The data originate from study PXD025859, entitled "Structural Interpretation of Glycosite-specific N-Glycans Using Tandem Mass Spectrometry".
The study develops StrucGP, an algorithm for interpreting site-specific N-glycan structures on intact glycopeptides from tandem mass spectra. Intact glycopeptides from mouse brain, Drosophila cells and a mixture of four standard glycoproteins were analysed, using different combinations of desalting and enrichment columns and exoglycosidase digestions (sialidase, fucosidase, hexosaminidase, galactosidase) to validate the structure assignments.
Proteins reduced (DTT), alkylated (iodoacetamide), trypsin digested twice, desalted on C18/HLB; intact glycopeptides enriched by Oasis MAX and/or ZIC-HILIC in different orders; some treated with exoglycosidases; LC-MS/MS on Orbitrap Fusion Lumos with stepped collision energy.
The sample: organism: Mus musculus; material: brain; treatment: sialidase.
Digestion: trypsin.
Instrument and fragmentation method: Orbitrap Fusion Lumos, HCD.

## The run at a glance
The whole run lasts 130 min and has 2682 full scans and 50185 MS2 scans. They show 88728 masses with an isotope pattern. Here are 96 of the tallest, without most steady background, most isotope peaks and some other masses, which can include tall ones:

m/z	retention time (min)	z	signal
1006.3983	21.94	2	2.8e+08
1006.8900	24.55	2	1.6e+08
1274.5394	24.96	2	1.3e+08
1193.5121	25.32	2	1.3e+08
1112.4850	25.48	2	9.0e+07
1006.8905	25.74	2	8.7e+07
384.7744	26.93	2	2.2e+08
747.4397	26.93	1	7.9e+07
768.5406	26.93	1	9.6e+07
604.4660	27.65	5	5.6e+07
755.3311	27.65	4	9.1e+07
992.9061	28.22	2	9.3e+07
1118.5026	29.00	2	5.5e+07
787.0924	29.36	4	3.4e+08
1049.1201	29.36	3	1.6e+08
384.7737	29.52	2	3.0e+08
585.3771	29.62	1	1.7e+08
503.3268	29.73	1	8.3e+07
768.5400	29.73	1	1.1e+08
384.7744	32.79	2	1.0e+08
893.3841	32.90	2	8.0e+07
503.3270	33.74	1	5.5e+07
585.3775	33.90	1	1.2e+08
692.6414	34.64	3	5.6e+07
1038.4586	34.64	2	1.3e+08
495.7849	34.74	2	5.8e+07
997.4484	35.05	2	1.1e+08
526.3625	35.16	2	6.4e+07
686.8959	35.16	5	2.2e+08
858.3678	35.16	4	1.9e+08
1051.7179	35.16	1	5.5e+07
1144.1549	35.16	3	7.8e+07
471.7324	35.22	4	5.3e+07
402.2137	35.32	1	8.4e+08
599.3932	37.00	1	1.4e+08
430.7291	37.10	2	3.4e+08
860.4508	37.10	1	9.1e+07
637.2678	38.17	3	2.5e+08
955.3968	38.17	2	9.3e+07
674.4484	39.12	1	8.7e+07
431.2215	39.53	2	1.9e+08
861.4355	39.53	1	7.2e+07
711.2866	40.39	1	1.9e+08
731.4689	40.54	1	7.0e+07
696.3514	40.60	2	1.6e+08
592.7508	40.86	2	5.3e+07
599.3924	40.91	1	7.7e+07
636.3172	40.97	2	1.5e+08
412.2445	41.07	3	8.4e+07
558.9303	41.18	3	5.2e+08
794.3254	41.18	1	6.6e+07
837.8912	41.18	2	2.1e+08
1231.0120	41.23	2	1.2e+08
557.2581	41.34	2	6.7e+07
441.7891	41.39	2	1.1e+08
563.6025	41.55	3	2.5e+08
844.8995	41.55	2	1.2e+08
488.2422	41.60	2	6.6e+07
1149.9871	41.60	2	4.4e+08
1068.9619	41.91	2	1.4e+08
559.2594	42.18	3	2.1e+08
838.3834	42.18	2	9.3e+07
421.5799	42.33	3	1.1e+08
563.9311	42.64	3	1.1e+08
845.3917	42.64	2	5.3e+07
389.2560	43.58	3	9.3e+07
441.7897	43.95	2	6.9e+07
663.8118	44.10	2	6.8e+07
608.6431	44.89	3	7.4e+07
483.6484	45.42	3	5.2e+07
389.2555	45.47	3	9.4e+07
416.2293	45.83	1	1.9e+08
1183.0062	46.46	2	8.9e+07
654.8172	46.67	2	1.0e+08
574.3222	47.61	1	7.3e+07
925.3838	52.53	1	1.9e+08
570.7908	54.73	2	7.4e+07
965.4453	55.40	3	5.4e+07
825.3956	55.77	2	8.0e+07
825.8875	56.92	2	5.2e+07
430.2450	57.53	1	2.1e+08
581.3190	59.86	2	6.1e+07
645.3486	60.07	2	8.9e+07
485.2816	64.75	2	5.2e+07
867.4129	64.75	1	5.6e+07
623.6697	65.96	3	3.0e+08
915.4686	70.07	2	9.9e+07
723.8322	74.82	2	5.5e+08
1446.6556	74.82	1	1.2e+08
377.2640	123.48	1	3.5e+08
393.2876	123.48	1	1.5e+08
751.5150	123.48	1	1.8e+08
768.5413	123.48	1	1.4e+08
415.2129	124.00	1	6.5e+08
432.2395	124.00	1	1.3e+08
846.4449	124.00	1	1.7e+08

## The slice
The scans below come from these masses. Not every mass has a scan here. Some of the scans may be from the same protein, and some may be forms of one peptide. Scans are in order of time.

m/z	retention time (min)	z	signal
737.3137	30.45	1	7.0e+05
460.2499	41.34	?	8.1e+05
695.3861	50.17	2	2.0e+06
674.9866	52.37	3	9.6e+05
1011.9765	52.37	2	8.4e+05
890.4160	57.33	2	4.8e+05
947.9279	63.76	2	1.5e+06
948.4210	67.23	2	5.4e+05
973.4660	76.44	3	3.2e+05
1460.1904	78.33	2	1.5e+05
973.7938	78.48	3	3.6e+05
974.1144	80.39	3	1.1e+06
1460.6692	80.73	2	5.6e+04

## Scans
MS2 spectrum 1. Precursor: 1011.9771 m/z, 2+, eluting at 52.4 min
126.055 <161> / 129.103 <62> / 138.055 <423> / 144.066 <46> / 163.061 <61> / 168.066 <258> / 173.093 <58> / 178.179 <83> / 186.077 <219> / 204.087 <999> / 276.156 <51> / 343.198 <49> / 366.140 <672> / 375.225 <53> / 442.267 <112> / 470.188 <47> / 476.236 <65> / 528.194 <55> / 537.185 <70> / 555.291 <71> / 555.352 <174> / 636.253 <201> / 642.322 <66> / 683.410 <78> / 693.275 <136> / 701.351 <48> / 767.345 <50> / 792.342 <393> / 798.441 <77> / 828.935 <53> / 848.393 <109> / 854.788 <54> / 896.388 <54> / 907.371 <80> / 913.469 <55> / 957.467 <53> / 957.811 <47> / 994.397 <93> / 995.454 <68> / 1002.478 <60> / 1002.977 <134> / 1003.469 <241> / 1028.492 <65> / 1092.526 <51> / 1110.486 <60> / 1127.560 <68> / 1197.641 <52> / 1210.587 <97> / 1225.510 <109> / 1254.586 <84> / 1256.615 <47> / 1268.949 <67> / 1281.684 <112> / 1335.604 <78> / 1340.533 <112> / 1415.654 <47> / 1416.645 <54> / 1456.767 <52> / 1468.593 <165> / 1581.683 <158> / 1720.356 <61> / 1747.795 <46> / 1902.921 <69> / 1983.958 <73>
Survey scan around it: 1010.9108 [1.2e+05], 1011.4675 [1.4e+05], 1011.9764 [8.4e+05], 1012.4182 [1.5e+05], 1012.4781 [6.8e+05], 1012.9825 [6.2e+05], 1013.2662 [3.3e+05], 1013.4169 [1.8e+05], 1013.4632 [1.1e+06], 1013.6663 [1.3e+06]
Best match: KDVVIQDDDVEC[Carbamidomethyl]TMVEK
Posterior probability: 0.99
Other contenders: none found
Assignments: 276.16 y2, 375.23 y3, 767.35 y6, 896.39 y7, 995.45 y8, 1110.49 y9, 1225.51 y10, 1340.53 y11, 1468.59 y12, 1581.68 y13, 343.20 b3, 442.27 b4, 555.35 b5, 683.41 b6, 798.44 b7, 913.47 b8, 1028.49 b9, 1127.56 b10, 1256.62 b11, 1416.65 b12, 1747.80 b15, 129.10 y1-H2O, 1002.98 p-H2O++, 1003.47 p-NH3++

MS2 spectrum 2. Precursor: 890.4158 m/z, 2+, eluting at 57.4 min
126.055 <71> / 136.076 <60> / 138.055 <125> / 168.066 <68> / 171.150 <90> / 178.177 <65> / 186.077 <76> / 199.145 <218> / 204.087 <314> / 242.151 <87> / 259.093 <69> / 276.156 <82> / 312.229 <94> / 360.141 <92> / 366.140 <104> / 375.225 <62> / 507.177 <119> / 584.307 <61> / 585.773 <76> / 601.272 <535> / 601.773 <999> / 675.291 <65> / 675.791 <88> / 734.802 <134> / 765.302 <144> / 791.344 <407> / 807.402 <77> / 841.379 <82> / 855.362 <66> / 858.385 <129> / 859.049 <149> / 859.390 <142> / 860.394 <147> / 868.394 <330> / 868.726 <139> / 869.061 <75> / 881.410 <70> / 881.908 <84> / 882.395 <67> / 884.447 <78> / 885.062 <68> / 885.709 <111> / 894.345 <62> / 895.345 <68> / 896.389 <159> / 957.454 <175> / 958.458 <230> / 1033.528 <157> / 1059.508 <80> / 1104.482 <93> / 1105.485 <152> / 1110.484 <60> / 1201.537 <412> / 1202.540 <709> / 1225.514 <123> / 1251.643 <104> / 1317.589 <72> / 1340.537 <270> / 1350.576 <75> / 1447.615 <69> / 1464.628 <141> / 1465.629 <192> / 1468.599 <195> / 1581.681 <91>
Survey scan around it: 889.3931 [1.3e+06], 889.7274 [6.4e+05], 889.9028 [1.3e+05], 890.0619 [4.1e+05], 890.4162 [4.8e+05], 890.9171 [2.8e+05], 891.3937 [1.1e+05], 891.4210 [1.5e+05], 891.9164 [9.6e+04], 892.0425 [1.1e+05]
Against scan 1, this peptide measures about 243.12 Da lighter. Shared peaks include that scan's y2, y3, y7, y9, y10, y11, y12 and y13. Shifted by that mass: scan 1's b4 to 199.15 (b2 here), b5 to 312.23 (b3 here), b10 to 884.45 (b8 here).
Best match: VVIQDDDVEC[Carbamidomethyl]TMVEK
Posterior probability: 0.99
Other contenders: none found
Assignments: 276.16 y2, 375.23 y3, 896.39 y7, 1110.48 y9, 1225.51 y10, 1340.54 y11, 1468.60 y12, 734.80 y12++, 1581.68 y13, 791.34 y13++, 199.15 b2, 312.23 b3, 884.45 b8, 171.15 a2, 881.41 p-H2O++, 881.91 p-NH3++

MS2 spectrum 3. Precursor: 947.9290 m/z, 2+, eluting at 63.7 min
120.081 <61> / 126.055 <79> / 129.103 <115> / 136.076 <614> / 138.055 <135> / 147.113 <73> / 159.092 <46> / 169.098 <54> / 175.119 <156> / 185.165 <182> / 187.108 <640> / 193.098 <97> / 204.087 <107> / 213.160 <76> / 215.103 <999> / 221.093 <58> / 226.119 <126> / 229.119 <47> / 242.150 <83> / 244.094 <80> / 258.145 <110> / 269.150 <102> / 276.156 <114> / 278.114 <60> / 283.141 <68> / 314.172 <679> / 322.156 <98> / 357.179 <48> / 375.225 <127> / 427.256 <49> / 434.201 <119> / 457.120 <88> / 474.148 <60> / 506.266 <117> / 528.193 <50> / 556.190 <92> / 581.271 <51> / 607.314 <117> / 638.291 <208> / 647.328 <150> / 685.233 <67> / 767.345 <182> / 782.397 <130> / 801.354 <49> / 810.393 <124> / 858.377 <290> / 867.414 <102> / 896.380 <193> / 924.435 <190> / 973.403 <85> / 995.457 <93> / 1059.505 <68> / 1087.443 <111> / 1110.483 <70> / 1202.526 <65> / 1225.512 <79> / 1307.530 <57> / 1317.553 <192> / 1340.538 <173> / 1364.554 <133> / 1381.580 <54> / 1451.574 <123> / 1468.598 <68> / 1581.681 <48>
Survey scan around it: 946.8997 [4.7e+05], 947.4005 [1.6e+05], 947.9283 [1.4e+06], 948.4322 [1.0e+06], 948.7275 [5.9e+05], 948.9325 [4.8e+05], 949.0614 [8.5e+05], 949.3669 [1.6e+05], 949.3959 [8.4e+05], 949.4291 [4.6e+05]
Against scan 2, the neutral mass is about 115.03 Da heavier. Shared peaks include that scan's y2, y3, y7, y9, y10, y11, y12 and y13. Moved by the same mass: that scan's b2 to 314.17 (b3 here), b3 to 427.26 (b4 here).
Best match: DVVIQDDDVEC[Carbamidomethyl]TMVEK
Posterior probability: 0.99
Other contenders: none found
Assignments: 147.11 y1, 276.16 y2, 375.23 y3, 506.27 y4, 607.31 y5, 767.35 y6, 896.38 y7, 995.46 y8, 1110.48 y9, 1225.51 y10, 1340.54 y11, 1468.60 y12, 1581.68 y13, 215.10 b2, 314.17 b3, 427.26 b4, 129.10 y1-H2O, 258.15 y2-H2O, 1451.57 y12-NH3, 187.11 a2, 185.17 VI-CO internal, 213.16 VI internal, 229.12 VE internal, 242.15 IQ internal, 244.09 QD internal, 357.18 IQD internal, 474.15 QDDD internal

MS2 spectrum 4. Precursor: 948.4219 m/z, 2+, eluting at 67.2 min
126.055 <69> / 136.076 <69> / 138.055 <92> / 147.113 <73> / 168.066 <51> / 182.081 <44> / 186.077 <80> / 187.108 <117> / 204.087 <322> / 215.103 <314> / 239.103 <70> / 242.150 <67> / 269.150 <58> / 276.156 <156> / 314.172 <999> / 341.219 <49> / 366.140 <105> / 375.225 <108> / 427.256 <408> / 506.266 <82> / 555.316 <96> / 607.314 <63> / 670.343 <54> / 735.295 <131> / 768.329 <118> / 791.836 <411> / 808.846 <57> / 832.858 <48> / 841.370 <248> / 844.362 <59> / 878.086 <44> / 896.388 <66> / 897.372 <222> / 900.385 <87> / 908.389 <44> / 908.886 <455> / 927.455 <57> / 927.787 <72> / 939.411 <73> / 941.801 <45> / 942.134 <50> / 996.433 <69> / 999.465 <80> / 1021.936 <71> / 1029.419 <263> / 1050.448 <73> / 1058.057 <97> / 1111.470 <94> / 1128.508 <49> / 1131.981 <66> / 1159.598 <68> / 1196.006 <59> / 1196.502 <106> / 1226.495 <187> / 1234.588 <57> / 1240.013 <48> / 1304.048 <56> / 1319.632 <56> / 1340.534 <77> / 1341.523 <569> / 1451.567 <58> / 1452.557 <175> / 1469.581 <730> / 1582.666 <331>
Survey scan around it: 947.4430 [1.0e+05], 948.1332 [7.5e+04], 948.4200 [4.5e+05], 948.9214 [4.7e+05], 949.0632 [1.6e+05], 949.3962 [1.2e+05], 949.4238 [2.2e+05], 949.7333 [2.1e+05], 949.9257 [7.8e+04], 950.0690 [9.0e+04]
Best match: not identified

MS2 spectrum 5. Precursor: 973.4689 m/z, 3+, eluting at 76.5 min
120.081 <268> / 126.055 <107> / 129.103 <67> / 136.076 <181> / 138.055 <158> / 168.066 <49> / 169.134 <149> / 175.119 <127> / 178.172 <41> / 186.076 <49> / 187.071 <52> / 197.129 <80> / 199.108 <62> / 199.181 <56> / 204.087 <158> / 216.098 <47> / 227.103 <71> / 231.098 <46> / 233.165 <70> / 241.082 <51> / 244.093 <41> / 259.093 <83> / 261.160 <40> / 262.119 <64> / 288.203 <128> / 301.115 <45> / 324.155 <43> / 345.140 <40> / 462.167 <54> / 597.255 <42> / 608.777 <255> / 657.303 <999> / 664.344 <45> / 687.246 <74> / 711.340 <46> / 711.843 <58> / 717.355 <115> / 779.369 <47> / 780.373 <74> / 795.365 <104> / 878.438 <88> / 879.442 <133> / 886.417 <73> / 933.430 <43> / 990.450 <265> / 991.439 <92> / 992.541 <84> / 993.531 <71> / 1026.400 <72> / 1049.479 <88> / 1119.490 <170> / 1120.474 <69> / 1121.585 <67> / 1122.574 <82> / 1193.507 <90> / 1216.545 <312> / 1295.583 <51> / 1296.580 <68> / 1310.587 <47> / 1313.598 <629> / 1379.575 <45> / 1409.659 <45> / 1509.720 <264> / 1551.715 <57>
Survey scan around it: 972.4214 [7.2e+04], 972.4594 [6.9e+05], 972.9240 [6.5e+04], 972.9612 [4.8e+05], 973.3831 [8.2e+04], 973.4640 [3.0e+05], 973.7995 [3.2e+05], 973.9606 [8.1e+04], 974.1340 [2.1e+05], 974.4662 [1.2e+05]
Best match: LLSQEEGEYFNVPVPPEGSEGNEELR
Posterior probability: 0.90
Other contenders: none found
Assignments: 175.12 y1, 288.20 y2, 717.36 y6, 933.43 y8, 990.45 y9, 1119.49 y10, 1216.55 y11, 608.78 y11++, 1313.60 y12, 657.30 y12++, 1509.72 y14, 886.42 b8, 1049.48 b9, 1310.59 b11, 1409.66 b12, 1295.58 y12-H2O, 1296.58 y12-NH3, 199.18 a2, 169.13 VP-CO internal, 187.07 EG internal, 197.13 VP internal, 199.11 PE-CO internal, 216.10 SQ internal, 227.10 PE internal, 231.10 EE-CO internal, 241.08 EE-H2O internal, 244.09 NE internal, 259.09 EE internal, 262.12 FN internal, 301.12 EGN internal, 324.16 PPE internal, 345.14 SQE internal, 597.26 PPEGSE internal, 120.08 imm(F), 136.08 imm(Y)

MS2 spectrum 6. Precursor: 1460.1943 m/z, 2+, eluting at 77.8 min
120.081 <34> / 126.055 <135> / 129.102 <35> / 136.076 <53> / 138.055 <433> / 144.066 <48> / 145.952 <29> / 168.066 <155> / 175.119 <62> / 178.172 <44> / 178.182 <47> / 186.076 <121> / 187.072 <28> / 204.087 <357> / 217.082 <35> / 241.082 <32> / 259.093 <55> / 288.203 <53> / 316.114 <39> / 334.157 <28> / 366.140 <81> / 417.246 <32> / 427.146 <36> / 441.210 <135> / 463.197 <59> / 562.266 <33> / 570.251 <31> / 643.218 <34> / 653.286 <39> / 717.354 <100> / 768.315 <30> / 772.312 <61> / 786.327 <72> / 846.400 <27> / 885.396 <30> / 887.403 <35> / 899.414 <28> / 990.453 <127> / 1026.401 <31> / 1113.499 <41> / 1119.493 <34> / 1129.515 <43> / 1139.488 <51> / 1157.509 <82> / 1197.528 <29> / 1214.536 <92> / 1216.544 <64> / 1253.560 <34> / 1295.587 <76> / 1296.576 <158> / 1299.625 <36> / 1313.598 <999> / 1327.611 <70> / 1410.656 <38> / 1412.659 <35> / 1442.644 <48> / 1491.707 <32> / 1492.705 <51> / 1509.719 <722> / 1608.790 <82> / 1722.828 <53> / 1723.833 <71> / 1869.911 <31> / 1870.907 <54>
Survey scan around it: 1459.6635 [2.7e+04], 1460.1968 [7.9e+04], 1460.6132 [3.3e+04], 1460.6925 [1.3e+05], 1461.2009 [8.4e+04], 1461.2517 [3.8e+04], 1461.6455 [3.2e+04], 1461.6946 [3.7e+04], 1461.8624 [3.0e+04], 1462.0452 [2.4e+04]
Relative to scan 5, the neutral mass is about 0.99 Da heavier. Recurring here: scan 5's y1, y2, y6, y9, y10, y11, y12 and y14. Shifted by that mass: scan 5's b8 to 887.40, b12 to 1410.66.
Best match: LLSQ[Deamidated]EEGEYFNVPVPPEGSEGNEELR
Posterior probability: 0.75
Other contenders: LLSQEEGEYFNVPVPPEGSEGNEELR selected as M+1 (0.05); other (0.20)
A deamidated peptide is hard to tell from a heavier isotope of the unmodified one.
Assignments under the best match: 175.12 y1, 288.20 y2, 417.25 y3, 717.35 y6, 846.40 y7, 990.45 y9, 1119.49 y10, 1216.54 y11, 1313.60 y12, 1412.66 y13, 1509.72 y14, 1608.79 y15, 1722.83 y16, 1869.91 y17, 887.40 b8, 1197.53 b10, 1410.66 b12, 1295.59 y12-H2O, 1296.58 y12-NH3, 1491.71 y14-H2O, 1492.71 y14-NH3, 187.07 EG internal, 217.08 SQ[Deamidated] internal, 241.08 Q[Deamidated]E-H2O internal, 259.09 Q[Deamidated]E internal, 316.11 EEG internal, 120.08 imm(F), 136.08 imm(Y), 1723.83 y16 13C, 1870.91 y17 13C

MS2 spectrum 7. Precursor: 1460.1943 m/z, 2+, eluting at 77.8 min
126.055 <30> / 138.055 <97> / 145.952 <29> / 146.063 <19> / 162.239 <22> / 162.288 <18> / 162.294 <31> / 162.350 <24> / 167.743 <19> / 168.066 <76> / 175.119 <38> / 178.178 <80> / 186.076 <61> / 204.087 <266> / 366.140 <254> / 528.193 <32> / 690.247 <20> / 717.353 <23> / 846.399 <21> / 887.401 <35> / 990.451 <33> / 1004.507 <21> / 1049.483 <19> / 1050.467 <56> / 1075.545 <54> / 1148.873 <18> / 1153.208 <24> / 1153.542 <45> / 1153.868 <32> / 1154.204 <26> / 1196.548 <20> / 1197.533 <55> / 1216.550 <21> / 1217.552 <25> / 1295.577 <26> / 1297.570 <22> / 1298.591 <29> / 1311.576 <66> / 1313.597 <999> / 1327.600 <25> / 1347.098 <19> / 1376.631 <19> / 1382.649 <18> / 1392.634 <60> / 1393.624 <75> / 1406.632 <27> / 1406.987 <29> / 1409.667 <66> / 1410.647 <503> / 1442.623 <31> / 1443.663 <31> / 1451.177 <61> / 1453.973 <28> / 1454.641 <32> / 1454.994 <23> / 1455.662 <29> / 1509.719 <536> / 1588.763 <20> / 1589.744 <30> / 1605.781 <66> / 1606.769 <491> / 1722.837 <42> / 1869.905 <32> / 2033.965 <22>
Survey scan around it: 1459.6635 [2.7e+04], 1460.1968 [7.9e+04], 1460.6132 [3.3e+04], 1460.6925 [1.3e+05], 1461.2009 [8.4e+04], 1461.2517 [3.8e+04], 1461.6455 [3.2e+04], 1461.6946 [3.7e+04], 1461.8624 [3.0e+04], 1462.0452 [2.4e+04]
Compared with scan 5, this peptide measures about 0.99 Da heavier. Recurring here: scan 5's y1, y6, y9, y11, y12 and y14. Moved by the same mass: scan 5's b8 to 887.40, b9 to 1050.47, b11 to 1311.58, b12 to 1410.65.
Best match: LLSQ[Deamidated]EEGEYFNVPVPPEGSEGNEELR
Posterior probability: 0.80
Other contenders: other (0.20)
Assignments: 175.12 y1, 717.35 y6, 846.40 y7, 990.45 y9, 1216.55 y11, 1313.60 y12, 1509.72 y14, 1722.84 y16, 1869.91 y17, 1347.10 y24++, 887.40 b8, 1050.47 b9, 1197.53 b10, 1311.58 b11, 1410.65 b12, 1606.77 b14, 1392.63 b12-H2O, 1393.62 b12-NH3, 1588.76 b14-H2O, 1589.74 b14-NH3, 1382.65 a12, 1451.18 p-H2O++, 1217.55 y11 13C

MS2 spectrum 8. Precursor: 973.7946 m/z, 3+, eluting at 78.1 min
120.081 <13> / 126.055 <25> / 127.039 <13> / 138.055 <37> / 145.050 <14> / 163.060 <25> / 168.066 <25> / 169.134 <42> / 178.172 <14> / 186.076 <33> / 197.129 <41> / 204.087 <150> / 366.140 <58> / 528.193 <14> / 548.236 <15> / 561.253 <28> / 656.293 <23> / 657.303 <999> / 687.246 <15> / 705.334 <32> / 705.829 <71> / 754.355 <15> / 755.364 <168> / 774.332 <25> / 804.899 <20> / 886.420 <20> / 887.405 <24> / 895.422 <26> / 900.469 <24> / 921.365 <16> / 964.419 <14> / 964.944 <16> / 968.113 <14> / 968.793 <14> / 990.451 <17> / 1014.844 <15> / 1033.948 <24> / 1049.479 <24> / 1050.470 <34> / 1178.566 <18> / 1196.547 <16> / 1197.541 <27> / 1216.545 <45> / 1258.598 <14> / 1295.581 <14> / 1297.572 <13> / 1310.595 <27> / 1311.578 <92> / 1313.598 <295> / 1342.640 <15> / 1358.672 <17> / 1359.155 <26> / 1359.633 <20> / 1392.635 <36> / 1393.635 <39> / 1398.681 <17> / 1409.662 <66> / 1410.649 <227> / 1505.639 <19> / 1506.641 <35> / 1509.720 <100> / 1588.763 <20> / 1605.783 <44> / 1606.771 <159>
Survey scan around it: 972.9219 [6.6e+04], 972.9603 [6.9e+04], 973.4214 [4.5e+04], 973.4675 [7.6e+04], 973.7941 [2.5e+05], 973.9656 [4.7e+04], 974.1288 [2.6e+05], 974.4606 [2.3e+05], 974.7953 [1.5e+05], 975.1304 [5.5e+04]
Best match: LLSQEEGEYFN[Deamidated]VPVPPEGSEGNEELR
Posterior probability: 0.45
Other contenders: LLSQ[Deamidated]EEGEYFNVPVPPEGSEGNEELR (0.40); other (0.15)
Positional isomers that this scan does not fully resolve.
Assignments under the best match: 990.45 y9, 1216.55 y11, 1313.60 y12, 657.30 y12++, 1509.72 y14, 755.36 y14++, 804.90 y15++, 886.42 b8, 1049.48 b9, 1196.55 b10, 1311.58 b11, 1410.65 b12, 1606.77 b14, 1295.58 y12-H2O, 1392.64 b12-H2O, 1588.76 b14-H2O, 968.11 p-NH3+++, 169.13 VP-CO internal, 197.13 VP internal, 120.08 imm(F), 1393.64 b12-H2O 13C

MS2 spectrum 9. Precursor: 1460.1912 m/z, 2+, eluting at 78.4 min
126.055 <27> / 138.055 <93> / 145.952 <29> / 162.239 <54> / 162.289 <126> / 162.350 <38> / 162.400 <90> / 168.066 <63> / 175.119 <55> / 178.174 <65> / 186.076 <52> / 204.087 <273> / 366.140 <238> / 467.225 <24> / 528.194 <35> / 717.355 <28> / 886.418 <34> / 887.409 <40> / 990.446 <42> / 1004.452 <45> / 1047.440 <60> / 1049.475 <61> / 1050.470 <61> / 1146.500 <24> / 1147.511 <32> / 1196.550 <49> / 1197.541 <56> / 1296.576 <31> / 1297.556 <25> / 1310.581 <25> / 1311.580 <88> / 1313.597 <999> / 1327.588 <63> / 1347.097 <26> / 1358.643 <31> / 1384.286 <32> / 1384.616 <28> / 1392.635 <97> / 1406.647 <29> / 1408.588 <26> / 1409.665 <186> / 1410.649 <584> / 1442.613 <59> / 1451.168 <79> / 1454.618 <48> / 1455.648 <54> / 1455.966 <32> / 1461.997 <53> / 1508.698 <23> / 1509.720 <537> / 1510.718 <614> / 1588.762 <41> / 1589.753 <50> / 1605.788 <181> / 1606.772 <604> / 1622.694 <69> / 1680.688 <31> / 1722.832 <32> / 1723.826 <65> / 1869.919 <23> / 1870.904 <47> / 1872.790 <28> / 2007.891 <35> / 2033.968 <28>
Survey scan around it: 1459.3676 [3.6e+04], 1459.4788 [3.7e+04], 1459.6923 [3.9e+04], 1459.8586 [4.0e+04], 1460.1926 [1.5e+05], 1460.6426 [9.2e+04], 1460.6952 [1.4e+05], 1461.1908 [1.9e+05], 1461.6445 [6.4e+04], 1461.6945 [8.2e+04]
Compared with scan 5, the neutral mass is about 0.98 Da heavier. Recurring here: that scan's b8, b9, y1, y6, y9, y12 and y14. Shifted by that mass: scan 5's b11 to 1311.58, b12 to 1410.65.
Best match: LLSQEEGEYFN[Deamidated]VPVPPEGSEGNEELR
Posterior probability: 0.80
Other contenders: other (0.20)
Assignments: 175.12 y1, 717.36 y6, 990.45 y9, 1313.60 y12, 1509.72 y14, 1723.83 y16, 1870.90 y17, 2033.97 y18, 1347.10 y24++, 886.42 b8, 1049.48 b9, 1196.55 b10, 1311.58 b11, 1410.65 b12, 1606.77 b14, 1296.58 y12-NH3, 1392.64 b12-H2O, 1588.76 b14-H2O, 1589.75 b14-NH3, 1451.17 p-H2O++, 1050.47 b9 13C, 1510.72 y14 13C

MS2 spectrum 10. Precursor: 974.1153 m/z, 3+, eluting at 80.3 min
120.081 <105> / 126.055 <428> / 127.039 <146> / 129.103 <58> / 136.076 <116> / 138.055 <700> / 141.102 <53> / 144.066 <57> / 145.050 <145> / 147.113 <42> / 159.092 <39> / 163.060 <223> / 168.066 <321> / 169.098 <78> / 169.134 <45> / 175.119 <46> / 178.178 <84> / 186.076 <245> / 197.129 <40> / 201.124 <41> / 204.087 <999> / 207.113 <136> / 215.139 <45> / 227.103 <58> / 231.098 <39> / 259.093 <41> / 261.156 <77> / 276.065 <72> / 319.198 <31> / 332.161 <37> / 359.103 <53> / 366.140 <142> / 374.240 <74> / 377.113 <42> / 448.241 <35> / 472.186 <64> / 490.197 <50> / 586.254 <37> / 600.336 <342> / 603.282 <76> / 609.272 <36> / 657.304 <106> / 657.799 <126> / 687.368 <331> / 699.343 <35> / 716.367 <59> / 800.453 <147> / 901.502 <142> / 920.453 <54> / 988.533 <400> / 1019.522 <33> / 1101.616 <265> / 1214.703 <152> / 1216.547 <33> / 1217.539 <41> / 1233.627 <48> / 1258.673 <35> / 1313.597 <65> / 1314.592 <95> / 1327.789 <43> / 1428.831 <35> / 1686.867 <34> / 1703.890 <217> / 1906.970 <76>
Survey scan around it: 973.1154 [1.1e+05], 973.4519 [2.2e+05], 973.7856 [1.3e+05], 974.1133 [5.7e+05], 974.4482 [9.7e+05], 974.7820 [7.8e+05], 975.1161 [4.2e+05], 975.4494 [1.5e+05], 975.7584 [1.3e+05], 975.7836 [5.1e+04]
Best match: not identified

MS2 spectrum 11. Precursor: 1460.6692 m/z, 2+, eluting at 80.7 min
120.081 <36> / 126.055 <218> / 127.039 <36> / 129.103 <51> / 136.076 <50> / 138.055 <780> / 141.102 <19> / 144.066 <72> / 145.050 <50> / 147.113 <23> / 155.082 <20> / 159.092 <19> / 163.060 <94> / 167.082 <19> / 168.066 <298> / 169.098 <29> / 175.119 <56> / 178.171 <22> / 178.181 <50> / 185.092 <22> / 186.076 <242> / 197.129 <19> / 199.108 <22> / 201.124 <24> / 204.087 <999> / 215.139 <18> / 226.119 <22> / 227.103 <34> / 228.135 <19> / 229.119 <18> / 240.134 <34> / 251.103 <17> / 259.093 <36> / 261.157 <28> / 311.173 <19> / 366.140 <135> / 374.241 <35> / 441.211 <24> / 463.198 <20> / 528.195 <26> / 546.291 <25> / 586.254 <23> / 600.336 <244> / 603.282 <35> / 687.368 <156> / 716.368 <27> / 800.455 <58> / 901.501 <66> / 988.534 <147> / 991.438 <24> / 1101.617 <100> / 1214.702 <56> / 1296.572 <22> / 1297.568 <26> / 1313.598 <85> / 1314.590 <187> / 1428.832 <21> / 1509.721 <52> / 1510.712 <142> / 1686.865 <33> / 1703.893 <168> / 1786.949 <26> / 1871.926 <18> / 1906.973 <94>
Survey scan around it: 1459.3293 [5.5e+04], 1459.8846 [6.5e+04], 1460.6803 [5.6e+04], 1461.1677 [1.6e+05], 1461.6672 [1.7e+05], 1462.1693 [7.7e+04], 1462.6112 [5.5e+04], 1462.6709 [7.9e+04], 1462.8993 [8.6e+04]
Best match: LLSQEEGEYFN[Deamidated]VPVPPEGSEGN[Deamidated]EELR
Posterior probability: 0.20
Other contenders: LLSQEEGEYFNVPVPPEGSEGN[Deamidated]EELR selected as M+1 (0.15); LLSQ[Deamidated]EEGEYFNVPVPPEGSEGN[Deamidated]EELR (0.15); other (0.50)
Assignments under the best match: 175.12 y1, 546.29 y4, 991.44 y9, 1314.59 y12, 1510.71 y14, 1296.57 y12-H2O, 1297.57 y12-NH3, 120.08 imm(F), 136.08 imm(Y)

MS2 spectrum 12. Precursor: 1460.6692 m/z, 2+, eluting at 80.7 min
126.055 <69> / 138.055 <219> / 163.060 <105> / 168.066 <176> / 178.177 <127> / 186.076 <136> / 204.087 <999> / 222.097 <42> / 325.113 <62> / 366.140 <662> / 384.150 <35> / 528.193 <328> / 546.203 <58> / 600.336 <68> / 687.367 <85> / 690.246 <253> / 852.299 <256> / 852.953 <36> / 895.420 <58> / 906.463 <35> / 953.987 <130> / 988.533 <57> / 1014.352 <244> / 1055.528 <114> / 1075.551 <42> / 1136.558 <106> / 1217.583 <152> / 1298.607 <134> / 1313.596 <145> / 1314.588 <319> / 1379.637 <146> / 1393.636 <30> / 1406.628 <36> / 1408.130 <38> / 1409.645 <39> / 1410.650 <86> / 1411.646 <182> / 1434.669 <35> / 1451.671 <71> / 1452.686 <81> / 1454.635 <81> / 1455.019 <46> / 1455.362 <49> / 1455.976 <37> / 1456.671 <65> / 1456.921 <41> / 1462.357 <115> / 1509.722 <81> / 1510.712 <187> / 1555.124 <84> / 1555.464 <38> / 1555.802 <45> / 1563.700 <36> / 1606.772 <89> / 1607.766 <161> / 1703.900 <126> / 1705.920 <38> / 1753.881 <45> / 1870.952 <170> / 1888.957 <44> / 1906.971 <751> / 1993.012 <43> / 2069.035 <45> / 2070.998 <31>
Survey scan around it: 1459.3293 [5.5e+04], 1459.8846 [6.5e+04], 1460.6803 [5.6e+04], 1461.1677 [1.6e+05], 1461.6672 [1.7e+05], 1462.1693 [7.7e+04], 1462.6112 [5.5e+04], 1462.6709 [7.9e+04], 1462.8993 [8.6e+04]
Best match: unidentified

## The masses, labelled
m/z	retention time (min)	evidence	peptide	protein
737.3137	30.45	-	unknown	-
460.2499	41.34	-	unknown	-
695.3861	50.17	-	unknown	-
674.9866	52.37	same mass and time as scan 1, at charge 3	KDVVIQDDDVEC[Carbamidomethyl]TMVEK	Prkcb (or a close relative)
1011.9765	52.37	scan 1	KDVVIQDDDVEC[Carbamidomethyl]TMVEK	Prkcb (or a close relative)
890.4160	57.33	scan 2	VVIQDDDVEC[Carbamidomethyl]TMVEK	Prkcb (or a close relative)
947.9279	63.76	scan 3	DVVIQDDDVEC[Carbamidomethyl]TMVEK	Prkcb (or a close relative)
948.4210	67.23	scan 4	unknown	-
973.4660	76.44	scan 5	LLSQEEGEYFNVPVPPEGSEGNEELR	Prkcb
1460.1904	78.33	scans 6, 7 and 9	LLSQEEGEYFN[Deamidated]VPVPPEGSEGNEELR (uncertain)	Prkcb, if the peptide is right
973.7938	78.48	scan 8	LLSQEEGEYFN[Deamidated]VPVPPEGSEGNEELR (only a guess)	Prkcb, if the peptide is right
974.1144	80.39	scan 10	unknown	-
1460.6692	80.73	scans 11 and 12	LLSQEEGEYFN[Deamidated]VPVPPEGSEGN[Deamidated]EELR (only a guess)	Prkcb, if the peptide is right

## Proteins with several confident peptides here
- Scans 1, 2, 3, 5 and 6: 4 peptides of Protein kinase C beta type (Prkcb, P68404). These scans cover residues 277-302 and 375-391 of its 671 residues. 3 of the peptides could also come from a close relative. Scans 7, 8, 9 and 11 may belong here too.